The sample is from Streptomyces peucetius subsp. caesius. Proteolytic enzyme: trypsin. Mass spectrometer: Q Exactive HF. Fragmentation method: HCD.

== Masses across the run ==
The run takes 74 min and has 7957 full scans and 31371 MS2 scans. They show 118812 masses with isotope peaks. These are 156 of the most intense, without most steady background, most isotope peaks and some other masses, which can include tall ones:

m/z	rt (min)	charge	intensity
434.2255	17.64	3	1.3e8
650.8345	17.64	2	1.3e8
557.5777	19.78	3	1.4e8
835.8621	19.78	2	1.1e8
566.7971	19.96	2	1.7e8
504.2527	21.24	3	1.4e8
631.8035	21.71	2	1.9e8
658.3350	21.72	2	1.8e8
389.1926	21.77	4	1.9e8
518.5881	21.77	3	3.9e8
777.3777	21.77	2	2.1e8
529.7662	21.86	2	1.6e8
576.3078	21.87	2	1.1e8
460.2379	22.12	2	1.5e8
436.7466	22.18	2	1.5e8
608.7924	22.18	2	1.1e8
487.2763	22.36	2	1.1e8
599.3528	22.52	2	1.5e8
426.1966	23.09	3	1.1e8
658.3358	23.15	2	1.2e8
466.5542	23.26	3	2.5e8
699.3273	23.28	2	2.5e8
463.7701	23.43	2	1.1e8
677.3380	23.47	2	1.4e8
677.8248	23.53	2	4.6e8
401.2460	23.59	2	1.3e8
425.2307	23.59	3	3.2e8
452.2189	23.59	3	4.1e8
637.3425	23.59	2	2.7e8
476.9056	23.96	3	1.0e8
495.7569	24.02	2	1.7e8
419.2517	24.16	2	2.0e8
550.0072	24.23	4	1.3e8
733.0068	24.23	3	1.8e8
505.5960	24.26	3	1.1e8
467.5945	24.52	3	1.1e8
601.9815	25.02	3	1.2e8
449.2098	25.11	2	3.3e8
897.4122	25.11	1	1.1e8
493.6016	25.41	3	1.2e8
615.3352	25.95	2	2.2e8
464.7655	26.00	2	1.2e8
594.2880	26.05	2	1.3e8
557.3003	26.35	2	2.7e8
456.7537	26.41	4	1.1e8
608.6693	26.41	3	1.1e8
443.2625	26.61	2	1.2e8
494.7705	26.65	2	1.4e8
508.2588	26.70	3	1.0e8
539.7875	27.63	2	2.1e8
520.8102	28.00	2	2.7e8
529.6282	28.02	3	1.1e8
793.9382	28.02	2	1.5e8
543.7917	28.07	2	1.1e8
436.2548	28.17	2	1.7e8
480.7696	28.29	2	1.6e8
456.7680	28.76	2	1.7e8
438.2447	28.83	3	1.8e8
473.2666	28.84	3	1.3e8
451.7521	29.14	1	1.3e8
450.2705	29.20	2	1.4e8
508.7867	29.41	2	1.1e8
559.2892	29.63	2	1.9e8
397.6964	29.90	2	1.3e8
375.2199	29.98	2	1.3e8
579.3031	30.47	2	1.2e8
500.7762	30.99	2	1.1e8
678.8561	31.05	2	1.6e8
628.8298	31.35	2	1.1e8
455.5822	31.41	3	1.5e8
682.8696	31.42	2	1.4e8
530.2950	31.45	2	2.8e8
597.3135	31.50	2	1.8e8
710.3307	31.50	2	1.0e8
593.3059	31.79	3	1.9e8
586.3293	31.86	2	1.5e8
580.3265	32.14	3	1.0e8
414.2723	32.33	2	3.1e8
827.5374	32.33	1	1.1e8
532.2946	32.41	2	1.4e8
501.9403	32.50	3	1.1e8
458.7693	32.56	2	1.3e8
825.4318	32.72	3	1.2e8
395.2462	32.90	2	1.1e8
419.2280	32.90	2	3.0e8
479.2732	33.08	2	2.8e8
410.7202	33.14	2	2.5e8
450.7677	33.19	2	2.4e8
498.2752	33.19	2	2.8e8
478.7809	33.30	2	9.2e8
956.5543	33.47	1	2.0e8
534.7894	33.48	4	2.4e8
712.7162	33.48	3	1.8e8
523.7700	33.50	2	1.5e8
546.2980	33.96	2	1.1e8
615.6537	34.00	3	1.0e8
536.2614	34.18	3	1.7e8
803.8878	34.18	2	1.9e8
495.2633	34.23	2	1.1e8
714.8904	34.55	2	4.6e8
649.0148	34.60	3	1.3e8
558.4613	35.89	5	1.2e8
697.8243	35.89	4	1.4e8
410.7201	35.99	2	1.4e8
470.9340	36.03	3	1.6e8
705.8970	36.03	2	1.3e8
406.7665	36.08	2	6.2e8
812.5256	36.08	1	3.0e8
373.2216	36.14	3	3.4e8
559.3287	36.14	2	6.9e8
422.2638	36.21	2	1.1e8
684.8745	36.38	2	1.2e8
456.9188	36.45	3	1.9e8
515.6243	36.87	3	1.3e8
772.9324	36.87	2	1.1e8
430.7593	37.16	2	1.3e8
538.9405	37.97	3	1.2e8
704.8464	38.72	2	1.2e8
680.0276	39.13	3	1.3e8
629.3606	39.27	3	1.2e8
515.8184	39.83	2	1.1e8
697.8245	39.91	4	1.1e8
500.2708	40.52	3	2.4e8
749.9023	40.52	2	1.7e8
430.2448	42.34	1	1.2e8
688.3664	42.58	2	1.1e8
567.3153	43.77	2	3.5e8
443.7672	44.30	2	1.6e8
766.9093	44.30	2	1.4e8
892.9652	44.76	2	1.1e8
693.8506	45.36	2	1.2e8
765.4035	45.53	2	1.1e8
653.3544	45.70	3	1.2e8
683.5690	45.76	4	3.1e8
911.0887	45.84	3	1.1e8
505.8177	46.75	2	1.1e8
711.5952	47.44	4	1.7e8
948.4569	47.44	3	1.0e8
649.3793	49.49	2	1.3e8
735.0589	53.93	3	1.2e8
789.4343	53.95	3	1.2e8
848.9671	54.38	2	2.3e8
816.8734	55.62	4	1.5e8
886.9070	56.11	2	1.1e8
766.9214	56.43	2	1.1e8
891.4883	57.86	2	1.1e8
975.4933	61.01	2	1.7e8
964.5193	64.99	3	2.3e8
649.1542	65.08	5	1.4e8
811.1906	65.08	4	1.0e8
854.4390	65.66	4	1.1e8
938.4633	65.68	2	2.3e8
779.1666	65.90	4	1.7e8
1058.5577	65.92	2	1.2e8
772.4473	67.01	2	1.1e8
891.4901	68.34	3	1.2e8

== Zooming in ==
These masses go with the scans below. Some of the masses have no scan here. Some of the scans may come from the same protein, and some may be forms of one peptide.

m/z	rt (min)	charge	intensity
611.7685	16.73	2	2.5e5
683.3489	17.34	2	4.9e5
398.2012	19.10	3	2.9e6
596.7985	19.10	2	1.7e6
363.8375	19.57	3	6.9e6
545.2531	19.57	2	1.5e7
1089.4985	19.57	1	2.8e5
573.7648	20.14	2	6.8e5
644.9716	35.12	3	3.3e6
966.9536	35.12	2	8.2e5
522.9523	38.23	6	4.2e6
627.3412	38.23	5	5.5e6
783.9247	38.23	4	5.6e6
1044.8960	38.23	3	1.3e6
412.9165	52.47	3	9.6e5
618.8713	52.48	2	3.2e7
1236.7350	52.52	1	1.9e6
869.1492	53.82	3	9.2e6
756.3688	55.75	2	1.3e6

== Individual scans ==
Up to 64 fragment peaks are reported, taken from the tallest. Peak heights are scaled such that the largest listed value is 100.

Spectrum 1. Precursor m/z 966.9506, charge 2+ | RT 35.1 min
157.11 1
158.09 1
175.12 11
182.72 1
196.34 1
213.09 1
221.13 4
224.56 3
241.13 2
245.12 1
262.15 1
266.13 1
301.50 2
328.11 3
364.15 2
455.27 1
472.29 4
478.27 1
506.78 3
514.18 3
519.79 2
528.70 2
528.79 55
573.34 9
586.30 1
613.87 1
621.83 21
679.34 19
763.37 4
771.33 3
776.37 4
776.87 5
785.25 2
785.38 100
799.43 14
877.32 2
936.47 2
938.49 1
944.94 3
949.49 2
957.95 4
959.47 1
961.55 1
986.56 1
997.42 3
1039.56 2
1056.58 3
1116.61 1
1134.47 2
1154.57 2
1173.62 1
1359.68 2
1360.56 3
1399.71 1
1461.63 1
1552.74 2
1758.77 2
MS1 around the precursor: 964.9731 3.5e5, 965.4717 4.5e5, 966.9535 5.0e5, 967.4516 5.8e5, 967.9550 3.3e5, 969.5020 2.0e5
Fragment annotation: 175.12 [y1 +R], 262.15 [y2 +S], 472.29 [y4 +PL], 573.34 [y5 +T], 799.43 [y7 +PE], 478.27 [y8(2+) +R], 1056.58 [y9 +T], 528.79 [y9(2+)], 586.30 [y10(2+) +D], 621.83 [y11(2+) +A], 679.34 [y12(2+) +D], 785.38 [y14(2+) +PD], 364.15 [b3 +TFD], 877.32 [b8], 1134.47 [b10 +TR], 1360.56 [b12 +PE], 1461.63 [b13 +T], 1758.77 [b16 +PLS], 157.11 [y1-H2O], 158.09 [y1-NH3], 245.12 [y2-NH3], 455.27 [y4-NH3], 938.49 [y8-NH3], 1039.56 [y9-NH3], 519.79 [y9-H2O(2+)], 1154.57 [y10-NH3], 1552.74 [y14-NH3], 776.37 [y14-H2O(2+)], 776.87 [y14-NH3(2+)], 771.33 [b14-NH3(2+)], 221.13 [a2], 957.95 [precursor-H2O(2+)], 213.09 [internal DP], 328.11 [internal DPD], 514.18 [internal PDDAD]
Call: TFDPDDADTRPETPLSR
Certainty: almost certain, 99%
Alternatives: none found

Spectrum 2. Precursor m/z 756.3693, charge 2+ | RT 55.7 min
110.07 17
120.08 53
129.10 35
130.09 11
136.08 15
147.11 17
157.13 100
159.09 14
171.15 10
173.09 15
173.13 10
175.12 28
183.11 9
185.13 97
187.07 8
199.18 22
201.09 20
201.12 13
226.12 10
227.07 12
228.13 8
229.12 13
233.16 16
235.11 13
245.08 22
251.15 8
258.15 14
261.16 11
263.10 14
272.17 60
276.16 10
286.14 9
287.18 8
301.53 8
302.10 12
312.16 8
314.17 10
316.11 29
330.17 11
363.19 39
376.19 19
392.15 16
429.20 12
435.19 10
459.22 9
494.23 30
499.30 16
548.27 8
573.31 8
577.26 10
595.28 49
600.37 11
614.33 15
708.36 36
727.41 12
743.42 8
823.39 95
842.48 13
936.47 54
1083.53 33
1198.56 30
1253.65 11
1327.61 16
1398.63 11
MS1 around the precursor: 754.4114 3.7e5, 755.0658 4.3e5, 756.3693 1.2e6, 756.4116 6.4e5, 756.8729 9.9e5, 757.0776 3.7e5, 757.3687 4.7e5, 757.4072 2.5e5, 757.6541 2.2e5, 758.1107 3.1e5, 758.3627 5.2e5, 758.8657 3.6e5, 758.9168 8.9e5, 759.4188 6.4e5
Fragment annotation: 147.11 [y1 +K], 276.16 [y2 +E], 363.19 [y3 +S], 494.23 [y4 +M], 595.28 [y5 +T], 708.36 [y6 +I], 823.39 [y7 +D], 936.47 [y8 +I], 1083.53 [y9 +F], 1198.56 [y10 +D], 1327.61 [y11 +E], 1398.63 [y12 +A], 185.13 [b2 +LA], 314.17 [b3 +E], 429.20 [b4 +D], 129.10 [y1-H2O], 130.09 [y1-NH3], 258.15 [y2-H2O], 577.26 [y5-H2O], 157.13 [a2], 173.09 [internal AE-CO], 201.09 [internal AE], 201.12 [internal ID-CO], 227.07 [internal ED-H2O], 229.12 [internal ID], 233.16 [internal FI-CO], 235.11 [internal DF-CO], 245.08 [internal ED], 261.16 [internal FI], 263.10 [internal DF], 312.16 [internal DIT-H2O], 316.11 [internal AED], 330.17 [internal DIT], 376.19 [internal DFI], 392.15 [internal EDF], 120.08 [imm F]
Call: LAEDFIDITMSEK
Certainty: almost certain, 99%
Alternatives: none found

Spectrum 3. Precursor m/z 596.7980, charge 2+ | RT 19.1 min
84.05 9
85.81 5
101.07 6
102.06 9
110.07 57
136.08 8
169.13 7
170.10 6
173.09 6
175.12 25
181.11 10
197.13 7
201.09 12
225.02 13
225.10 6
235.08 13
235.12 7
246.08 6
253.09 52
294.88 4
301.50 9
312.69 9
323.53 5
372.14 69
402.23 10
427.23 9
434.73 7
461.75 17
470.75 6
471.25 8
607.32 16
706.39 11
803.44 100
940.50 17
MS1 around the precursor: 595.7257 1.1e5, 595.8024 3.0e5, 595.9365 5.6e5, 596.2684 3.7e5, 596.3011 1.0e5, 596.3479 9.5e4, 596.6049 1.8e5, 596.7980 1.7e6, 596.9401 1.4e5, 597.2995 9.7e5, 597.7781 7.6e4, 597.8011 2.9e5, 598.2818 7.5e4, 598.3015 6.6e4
Fragment annotation: 175.12 [y1 +R], 607.32 [y5], 706.39 [y6 +V], 803.44 [y7 +P], 402.23 [y7(2+)], 940.50 [y8 +H], 470.75 [y8(2+)], 253.09 [b2 +HD], 427.23 [y4-NH3], 461.75 [y8-H2O(2+)], 235.08 [b2-H2O], 372.14 [b3-H2O], 225.10 [a2], 169.13 [internal PV-CO], 173.09 [internal TA], 197.13 [internal PV], 235.12 [internal HP], 110.07 [imm H], 136.08 [imm Y]
Call: HDHPVYPTAR
Certainty: almost certain, 99%
Alternatives: none found

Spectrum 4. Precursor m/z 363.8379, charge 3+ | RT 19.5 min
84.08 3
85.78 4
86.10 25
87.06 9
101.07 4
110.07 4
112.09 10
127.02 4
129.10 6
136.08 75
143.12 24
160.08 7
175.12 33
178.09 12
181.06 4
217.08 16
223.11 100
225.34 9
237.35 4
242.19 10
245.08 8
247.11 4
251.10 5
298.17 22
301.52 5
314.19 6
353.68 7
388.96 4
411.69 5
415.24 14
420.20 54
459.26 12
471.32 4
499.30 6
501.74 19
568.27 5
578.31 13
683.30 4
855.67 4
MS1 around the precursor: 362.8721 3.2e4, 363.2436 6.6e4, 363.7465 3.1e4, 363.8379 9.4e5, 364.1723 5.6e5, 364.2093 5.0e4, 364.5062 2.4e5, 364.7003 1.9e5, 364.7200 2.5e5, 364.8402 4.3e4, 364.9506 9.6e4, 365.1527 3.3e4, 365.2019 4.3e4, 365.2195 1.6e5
Fragment annotation: 175.12 [y1 +R], 298.17 [y4(2+) +YTR], 420.20 [y6(2+) +DE], 501.74 [y7(2+) +Y], 251.10 [b2 +SY], 314.19 [y2-NH3], 415.24 [y3-NH3], 578.31 [y4-NH3], 353.68 [y5-H2O(2+)], 411.69 [y6-NH3(2+)], 223.11 [a2], 217.08 [internal DE-CO], 245.08 [internal DE], 112.09 [imm R-NH3], 136.08 [imm Y]
Call: SYDEYTRR
Certainty: almost certain, 99%
Alternatives: none found

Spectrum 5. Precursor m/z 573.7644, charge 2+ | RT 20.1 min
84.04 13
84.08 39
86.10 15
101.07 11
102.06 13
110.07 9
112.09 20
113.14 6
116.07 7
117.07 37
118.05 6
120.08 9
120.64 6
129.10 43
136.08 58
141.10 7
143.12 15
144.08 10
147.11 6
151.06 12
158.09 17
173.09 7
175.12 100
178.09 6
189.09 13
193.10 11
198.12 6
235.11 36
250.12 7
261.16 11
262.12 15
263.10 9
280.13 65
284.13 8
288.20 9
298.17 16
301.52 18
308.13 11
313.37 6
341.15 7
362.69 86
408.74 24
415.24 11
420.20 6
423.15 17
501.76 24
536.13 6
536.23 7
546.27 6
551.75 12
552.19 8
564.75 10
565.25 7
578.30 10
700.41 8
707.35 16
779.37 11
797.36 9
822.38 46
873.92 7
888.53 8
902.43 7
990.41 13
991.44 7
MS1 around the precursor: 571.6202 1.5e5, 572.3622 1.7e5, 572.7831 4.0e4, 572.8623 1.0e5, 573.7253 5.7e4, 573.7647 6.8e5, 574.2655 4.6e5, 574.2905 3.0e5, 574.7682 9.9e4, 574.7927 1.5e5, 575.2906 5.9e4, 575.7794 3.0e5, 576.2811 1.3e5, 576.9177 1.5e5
Relative to scan 4, this peptide measures about 57.02 Da heavier. Recurring here: scan 4's y1, y4(2+) and y6(2+). Moved by the same mass: that scan's b2 to 308.13.
Fragment annotation: 175.12 [y1 +R], 298.17 [y4(2+) +YTR], 362.69 [y5(2+) +E], 420.20 [y6(2+) +D], 308.13 [b2 +[+57.0215]-SY], 423.15 [b3 +D], 552.19 [b4 +E], 158.09 [y1-NH3], 415.24 [y3-NH3], 578.30 [y4-NH3], 707.35 [y5-NH3], 822.38 [y6-NH3], 117.07 [a1], 280.13 [a2], 564.75 [precursor-H2O(2+)], 565.25 [precursor-NH3(2+)], 84.04 [imm E-H2O], 102.06 [imm E], 112.09 [imm R-NH3], 136.08 [imm Y]
Call: [+57.0215]-SYDEYTRR
Certainty: about even, 55%
Alternatives: none of these (about even, 45%)

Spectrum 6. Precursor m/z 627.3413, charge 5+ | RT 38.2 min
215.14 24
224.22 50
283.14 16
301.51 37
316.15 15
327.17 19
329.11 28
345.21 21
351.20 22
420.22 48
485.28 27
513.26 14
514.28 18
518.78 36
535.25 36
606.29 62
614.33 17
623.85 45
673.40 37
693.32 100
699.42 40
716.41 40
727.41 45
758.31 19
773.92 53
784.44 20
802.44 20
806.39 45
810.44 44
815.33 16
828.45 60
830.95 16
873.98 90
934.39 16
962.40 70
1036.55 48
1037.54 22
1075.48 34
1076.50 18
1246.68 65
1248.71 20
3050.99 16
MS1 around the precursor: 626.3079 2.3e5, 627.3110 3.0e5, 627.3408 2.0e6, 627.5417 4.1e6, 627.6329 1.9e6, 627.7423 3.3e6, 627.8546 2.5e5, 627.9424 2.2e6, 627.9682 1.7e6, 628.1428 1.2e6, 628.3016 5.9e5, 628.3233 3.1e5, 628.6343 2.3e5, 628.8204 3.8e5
Fragment annotation: 673.40 [y6], 802.44 [y7 +E], 1036.55 [y9 +PH], 518.78 [y9(2+)], 1246.68 [y11 +PL], 623.85 [y11(2+)], 716.41 [y13(2+) +GK], 773.92 [y14(2+) +D], 873.98 [y16(2+) +SI], 215.14 [b2 +TI], 485.28 [b4 +NR], 727.41 [b6 +LE], 828.45 [b7 +T], 784.44 [y7-H2O], 1037.54 [y20-NH3(2+)], 810.44 [b7-H2O], 513.26 [b9-NH3(2+)], 316.15 [internal TVD]
Call: TINRLETVDSGSISIDGKPLPHEGKELAR
Certainty: highly likely, 90%
Alternatives: none found

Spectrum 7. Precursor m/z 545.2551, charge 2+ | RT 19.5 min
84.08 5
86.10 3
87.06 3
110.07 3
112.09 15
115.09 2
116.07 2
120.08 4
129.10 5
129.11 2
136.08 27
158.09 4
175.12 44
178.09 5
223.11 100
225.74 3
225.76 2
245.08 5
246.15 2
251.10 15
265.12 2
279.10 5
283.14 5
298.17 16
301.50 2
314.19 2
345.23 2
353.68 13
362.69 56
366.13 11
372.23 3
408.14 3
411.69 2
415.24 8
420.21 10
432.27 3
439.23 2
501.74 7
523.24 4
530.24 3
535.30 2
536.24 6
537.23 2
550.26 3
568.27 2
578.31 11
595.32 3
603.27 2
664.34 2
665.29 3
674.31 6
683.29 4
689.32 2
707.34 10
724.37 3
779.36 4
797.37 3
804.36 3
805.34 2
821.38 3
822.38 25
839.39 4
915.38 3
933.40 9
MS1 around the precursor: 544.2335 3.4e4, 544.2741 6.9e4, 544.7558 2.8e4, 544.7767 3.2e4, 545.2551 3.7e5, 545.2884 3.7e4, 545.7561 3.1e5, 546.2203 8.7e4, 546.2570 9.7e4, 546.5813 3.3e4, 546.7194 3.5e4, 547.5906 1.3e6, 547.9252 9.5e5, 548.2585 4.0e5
Same neutral mass as scan 4, in a different charge state and at about the same time. Recurring here: that scan's b2, y1, y4(2+), y6(2+) and y7(2+).
Fragment annotation: 175.12 [y1 +R], 432.27 [y3 +TR], 595.32 [y4 +Y], 298.17 [y4(2+)], 724.37 [y5 +E], 362.69 [y5(2+)], 839.39 [y6 +D], 420.21 [y6(2+)], 501.74 [y7(2+) +Y], 251.10 [b2 +SY], 366.13 [b3 +D], 915.38 [b7], 158.09 [y1-NH3], 314.19 [y2-NH3], 415.24 [y3-NH3], 578.31 [y4-NH3], 707.34 [y5-NH3], 353.68 [y5-H2O(2+)], 821.38 [y6-H2O], 822.38 [y6-NH3], 411.69 [y6-NH3(2+)], 223.11 [a2], 536.24 [precursor-H2O(2+)], 245.08 [internal DE], 265.12 [internal YT], 279.10 [internal YD], 408.14 [internal YDE], 550.26 [internal EYTR], 112.09 [imm R-NH3], 129.11 [imm R], 136.08 [imm Y]
Call: SYDEYTRR
Certainty: almost certain, 99%
Alternatives: none found

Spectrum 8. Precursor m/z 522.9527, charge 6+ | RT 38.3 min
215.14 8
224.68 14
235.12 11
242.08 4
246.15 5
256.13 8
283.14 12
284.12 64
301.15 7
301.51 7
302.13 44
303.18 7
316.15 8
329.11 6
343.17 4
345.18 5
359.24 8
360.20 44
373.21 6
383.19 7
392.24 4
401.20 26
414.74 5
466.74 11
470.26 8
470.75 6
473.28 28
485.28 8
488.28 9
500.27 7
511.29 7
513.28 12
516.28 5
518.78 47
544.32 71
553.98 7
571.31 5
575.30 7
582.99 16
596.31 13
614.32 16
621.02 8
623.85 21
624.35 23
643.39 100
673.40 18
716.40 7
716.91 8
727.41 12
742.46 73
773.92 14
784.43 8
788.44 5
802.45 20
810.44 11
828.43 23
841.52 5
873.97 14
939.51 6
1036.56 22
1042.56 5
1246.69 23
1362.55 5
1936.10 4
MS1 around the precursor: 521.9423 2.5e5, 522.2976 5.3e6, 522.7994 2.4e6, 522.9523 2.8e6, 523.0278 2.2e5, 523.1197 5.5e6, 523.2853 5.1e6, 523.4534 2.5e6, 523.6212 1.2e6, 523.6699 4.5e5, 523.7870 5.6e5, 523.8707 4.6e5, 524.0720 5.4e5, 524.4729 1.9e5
The same neutral mass as scan 6, in a different charge state and at about the same time. Recurring here: scan 6's y7, y9, y9(2+), y11, y11(2+), y13(2+), y14(2+) and y16(2+).
Fragment annotation: 246.15 [y2 +AR], 359.24 [y3 +L], 488.28 [y4 +E], 673.40 [y6 +GK], 802.45 [y7 +E], 939.51 [y8 +H], 470.26 [y8(2+)], 1036.56 [y9 +P], 518.78 [y9(2+)], 1246.69 [y11 +PL], 623.85 [y11(2+)], 716.40 [y13(2+) +GK], 773.92 [y14(2+) +D], 516.28 [y14(3+)], 553.98 [y15(3+) +I], 873.97 [y16(2+) +S], 582.99 [y16(3+)], 215.14 [b2 +TI], 485.28 [b4 +NR], 727.41 [b6 +LE], 414.74 [b7(2+) +T], 1042.56 [b9 +VD], 784.43 [y7-H2O], 810.44 [b7-H2O], 513.28 [b9-NH3(2+)], 284.12 [internal VDS-H2O], 301.15 [internal DGK], 302.13 [internal VDS], 316.15 [internal TVD], 345.18 [internal SGSI]
Call: TINRLETVDSGSISIDGKPLPHEGKELAR
Certainty: almost certain, 99%
Alternatives: none found

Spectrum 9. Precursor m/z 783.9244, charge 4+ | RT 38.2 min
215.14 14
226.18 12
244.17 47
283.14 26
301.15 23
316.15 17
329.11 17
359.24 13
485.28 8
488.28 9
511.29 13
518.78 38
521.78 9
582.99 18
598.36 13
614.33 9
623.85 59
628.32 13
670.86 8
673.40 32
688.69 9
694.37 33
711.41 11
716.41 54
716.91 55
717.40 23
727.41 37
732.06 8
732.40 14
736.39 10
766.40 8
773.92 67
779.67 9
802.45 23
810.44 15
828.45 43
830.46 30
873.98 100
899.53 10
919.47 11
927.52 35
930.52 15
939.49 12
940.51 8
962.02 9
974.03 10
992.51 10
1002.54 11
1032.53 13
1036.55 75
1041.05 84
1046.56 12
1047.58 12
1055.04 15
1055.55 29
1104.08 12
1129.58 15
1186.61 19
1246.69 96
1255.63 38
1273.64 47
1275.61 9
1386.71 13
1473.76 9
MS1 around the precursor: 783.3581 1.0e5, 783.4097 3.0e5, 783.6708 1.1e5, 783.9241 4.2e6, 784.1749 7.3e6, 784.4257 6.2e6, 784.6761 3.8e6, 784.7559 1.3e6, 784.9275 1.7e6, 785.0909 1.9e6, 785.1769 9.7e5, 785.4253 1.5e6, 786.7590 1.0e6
The same neutral mass as scan 6, at another charge and at about the same time. The peaks in common include that scan's y7, y9, y9(2+), y11, y11(2+), y13(2+), y14(2+) and y16(2+).
Fragment annotation: 359.24 [y3 +LAR], 488.28 [y4 +E], 673.40 [y6 +GK], 802.45 [y7 +E], 939.49 [y8 +H], 1036.55 [y9 +P], 518.78 [y9(2+)], 1246.69 [y11 +PL], 623.85 [y11(2+)], 716.41 [y13(2+) +GK], 773.92 [y14(2+) +D], 830.46 [y15(2+) +I], 873.98 [y16(2+) +S], 582.99 [y16(3+)], 930.52 [y17(2+) +I], 974.03 [y18(2+) +S], 1002.54 [y19(2+) +G], 215.14 [b2 +TI], 485.28 [b4 +NR], 598.36 [b5 +L], 727.41 [b6 +E], 828.45 [b7 +T], 927.52 [b8 +V], 521.78 [b9(2+) +D], 1129.58 [b10 +S], 1186.61 [b11 +G], 1273.64 [b12 +S], 1386.71 [b13 +I], 1473.76 [b14 +S], 992.51 [b19(2+)], 732.06 [b21(3+) +LP], 810.44 [b7-H2O], 1255.63 [b12-H2O], 628.32 [b12-H2O(2+)], 899.53 [a8], 779.67 [precursor-NH3(4+)], 301.15 [internal DGK], 316.15 [internal TVD], 716.91 [y13(2+) isotope], 732.40 [b21(3+) isotope]
Call: TINRLETVDSGSISIDGKPLPHEGKELAR
Certainty: almost certain, 99%
Alternatives: none found

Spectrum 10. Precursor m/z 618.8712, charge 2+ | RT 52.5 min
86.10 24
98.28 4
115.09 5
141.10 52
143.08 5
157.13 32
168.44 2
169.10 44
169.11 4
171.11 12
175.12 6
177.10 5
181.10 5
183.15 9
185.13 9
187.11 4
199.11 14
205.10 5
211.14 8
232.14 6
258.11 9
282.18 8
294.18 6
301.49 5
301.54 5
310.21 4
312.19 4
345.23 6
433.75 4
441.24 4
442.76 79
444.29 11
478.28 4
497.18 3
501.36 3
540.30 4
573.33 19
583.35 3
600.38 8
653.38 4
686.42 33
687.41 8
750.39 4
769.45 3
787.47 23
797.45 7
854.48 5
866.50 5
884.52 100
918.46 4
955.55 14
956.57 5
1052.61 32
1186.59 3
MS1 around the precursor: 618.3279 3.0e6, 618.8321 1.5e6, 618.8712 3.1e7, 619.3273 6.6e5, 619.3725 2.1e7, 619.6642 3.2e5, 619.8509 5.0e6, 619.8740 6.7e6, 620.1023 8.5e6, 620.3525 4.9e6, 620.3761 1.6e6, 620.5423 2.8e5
Fragment annotation: 175.12 [y1 +R], 232.14 [y2 +G], 345.23 [y3 +L], 444.29 [y4 +V], 573.33 [y5 +E], 686.42 [y6 +L], 787.47 [y7 +T], 884.52 [y8 +P], 442.76 [y8(2+)], 478.28 [y9(2+) +A], 1052.61 [y10 +P], 583.35 [y11(2+) +L], 185.13 [b2 +AL], 282.18 [b3 +P], 769.45 [y7-H2O], 433.75 [y8-H2O(2+)], 157.13 [a2], 141.10 [internal PA-CO], 169.10 [internal PA], 171.11 [internal LG], 181.10 [internal PT-H2O], 183.15 [internal LP-CO], 199.11 [internal PT], 211.14 [internal LP], 294.18 [internal PTL-H2O], 312.19 [internal PTL], 441.24 [internal PTLE], 86.10 [imm L/I]
Call: ALPAPTLEVLGR
Certainty: almost certain, 99%
Alternatives: none found

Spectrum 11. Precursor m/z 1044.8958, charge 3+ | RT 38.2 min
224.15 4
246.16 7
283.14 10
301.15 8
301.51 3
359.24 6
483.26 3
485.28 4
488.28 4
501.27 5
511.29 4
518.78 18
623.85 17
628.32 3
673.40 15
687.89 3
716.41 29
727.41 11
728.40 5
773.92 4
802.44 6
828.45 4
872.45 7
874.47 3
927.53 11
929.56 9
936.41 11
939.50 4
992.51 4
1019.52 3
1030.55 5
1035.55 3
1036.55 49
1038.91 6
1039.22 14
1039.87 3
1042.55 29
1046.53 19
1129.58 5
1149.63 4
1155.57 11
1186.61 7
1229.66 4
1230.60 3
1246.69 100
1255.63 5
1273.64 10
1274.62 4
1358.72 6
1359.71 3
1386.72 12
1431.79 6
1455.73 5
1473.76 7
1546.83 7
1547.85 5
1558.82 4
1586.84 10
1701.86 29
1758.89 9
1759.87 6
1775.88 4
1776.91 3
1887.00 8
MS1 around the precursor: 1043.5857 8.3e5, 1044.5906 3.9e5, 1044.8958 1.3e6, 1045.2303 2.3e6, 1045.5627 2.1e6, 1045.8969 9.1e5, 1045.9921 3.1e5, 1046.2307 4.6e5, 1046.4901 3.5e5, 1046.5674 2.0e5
Same neutral mass as scan 9, at another charge and at about the same time. Recurring here: that scan's y7, y8, y9, y9(2+), y11, y11(2+), y13(2+) and y14(2+).
Fragment annotation: 246.16 [y2 +AR], 359.24 [y3 +L], 488.28 [y4 +E], 673.40 [y6 +GK], 802.44 [y7 +E], 939.50 [y8 +H], 1036.55 [y9 +P], 518.78 [y9(2+)], 1149.63 [y10 +L], 1246.69 [y11 +P], 623.85 [y11(2+)], 687.89 [y12(2+) +K], 1431.79 [y13 +G], 716.41 [y13(2+)], 1546.83 [y14 +D], 773.92 [y14(2+)], 485.28 [b4], 727.41 [b6 +LE], 828.45 [b7 +T], 927.53 [b8 +V], 1042.55 [b9 +D], 1129.58 [b10 +S], 1186.61 [b11 +G], 1273.64 [b12 +S], 1386.72 [b13 +I], 1473.76 [b14 +S], 1586.84 [b15 +I], 1701.86 [b16 +D], 1758.89 [b17 +G], 1887.00 [b18 +K], 992.51 [b19(2+) +P], 1019.52 [y9-NH3], 1229.66 [y11-NH3], 1255.63 [b12-H2O], 628.32 [b12-H2O(2+)], 1455.73 [b14-H2O], 1358.72 [a13], 1038.91 [precursor-H2O(3+)], 1039.22 [precursor-NH3(3+)], 301.15 [internal DGK]
Call: TINRLETVDSGSISIDGKPLPHEGKELAR
Certainty: almost certain, 99%
Alternatives: none found

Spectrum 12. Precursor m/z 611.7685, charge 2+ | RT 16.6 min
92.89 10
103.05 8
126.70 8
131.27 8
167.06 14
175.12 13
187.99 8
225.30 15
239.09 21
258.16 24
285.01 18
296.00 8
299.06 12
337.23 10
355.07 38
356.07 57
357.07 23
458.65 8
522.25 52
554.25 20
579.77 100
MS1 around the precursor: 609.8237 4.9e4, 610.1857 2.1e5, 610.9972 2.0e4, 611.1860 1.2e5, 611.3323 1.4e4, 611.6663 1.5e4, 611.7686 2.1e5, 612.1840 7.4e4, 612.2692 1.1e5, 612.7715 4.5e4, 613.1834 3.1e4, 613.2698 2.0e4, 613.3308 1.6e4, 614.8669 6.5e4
Fragment annotation: none made
Call: no confident match

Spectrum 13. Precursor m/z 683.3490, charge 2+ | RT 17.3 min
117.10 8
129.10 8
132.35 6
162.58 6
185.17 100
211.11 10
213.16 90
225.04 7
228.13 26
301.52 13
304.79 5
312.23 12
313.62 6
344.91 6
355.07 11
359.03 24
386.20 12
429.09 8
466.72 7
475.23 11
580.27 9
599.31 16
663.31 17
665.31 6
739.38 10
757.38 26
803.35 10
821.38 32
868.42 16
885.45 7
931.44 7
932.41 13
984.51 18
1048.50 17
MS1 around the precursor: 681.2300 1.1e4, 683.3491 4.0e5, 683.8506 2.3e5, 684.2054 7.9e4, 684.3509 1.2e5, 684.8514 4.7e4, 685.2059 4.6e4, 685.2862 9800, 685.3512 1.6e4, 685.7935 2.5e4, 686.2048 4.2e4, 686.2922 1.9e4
Fragment annotation: none made
Call: no peptide assigned

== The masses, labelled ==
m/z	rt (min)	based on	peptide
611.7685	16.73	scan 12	no label
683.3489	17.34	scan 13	no label
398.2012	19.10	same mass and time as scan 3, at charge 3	HDHPVYPTAR
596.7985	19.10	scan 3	HDHPVYPTAR
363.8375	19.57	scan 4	SYDEYTRR
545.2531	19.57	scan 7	SYDEYTRR
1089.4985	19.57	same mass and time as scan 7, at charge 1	SYDEYTRR
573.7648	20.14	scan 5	[+57.0215]-SYDEYTRR (uncertain)
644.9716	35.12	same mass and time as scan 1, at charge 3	TFDPDDADTRPETPLSR
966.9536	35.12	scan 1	TFDPDDADTRPETPLSR
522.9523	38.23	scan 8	TINRLETVDSGSISIDGKPLPHEGKELAR
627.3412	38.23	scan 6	TINRLETVDSGSISIDGKPLPHEGKELAR
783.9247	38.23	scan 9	TINRLETVDSGSISIDGKPLPHEGKELAR
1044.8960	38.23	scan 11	TINRLETVDSGSISIDGKPLPHEGKELAR
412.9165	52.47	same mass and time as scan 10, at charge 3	ALPAPTLEVLGR
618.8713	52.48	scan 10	ALPAPTLEVLGR
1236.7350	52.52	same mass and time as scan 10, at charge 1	ALPAPTLEVLGR
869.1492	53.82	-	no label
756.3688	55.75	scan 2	LAEDFIDITMSEK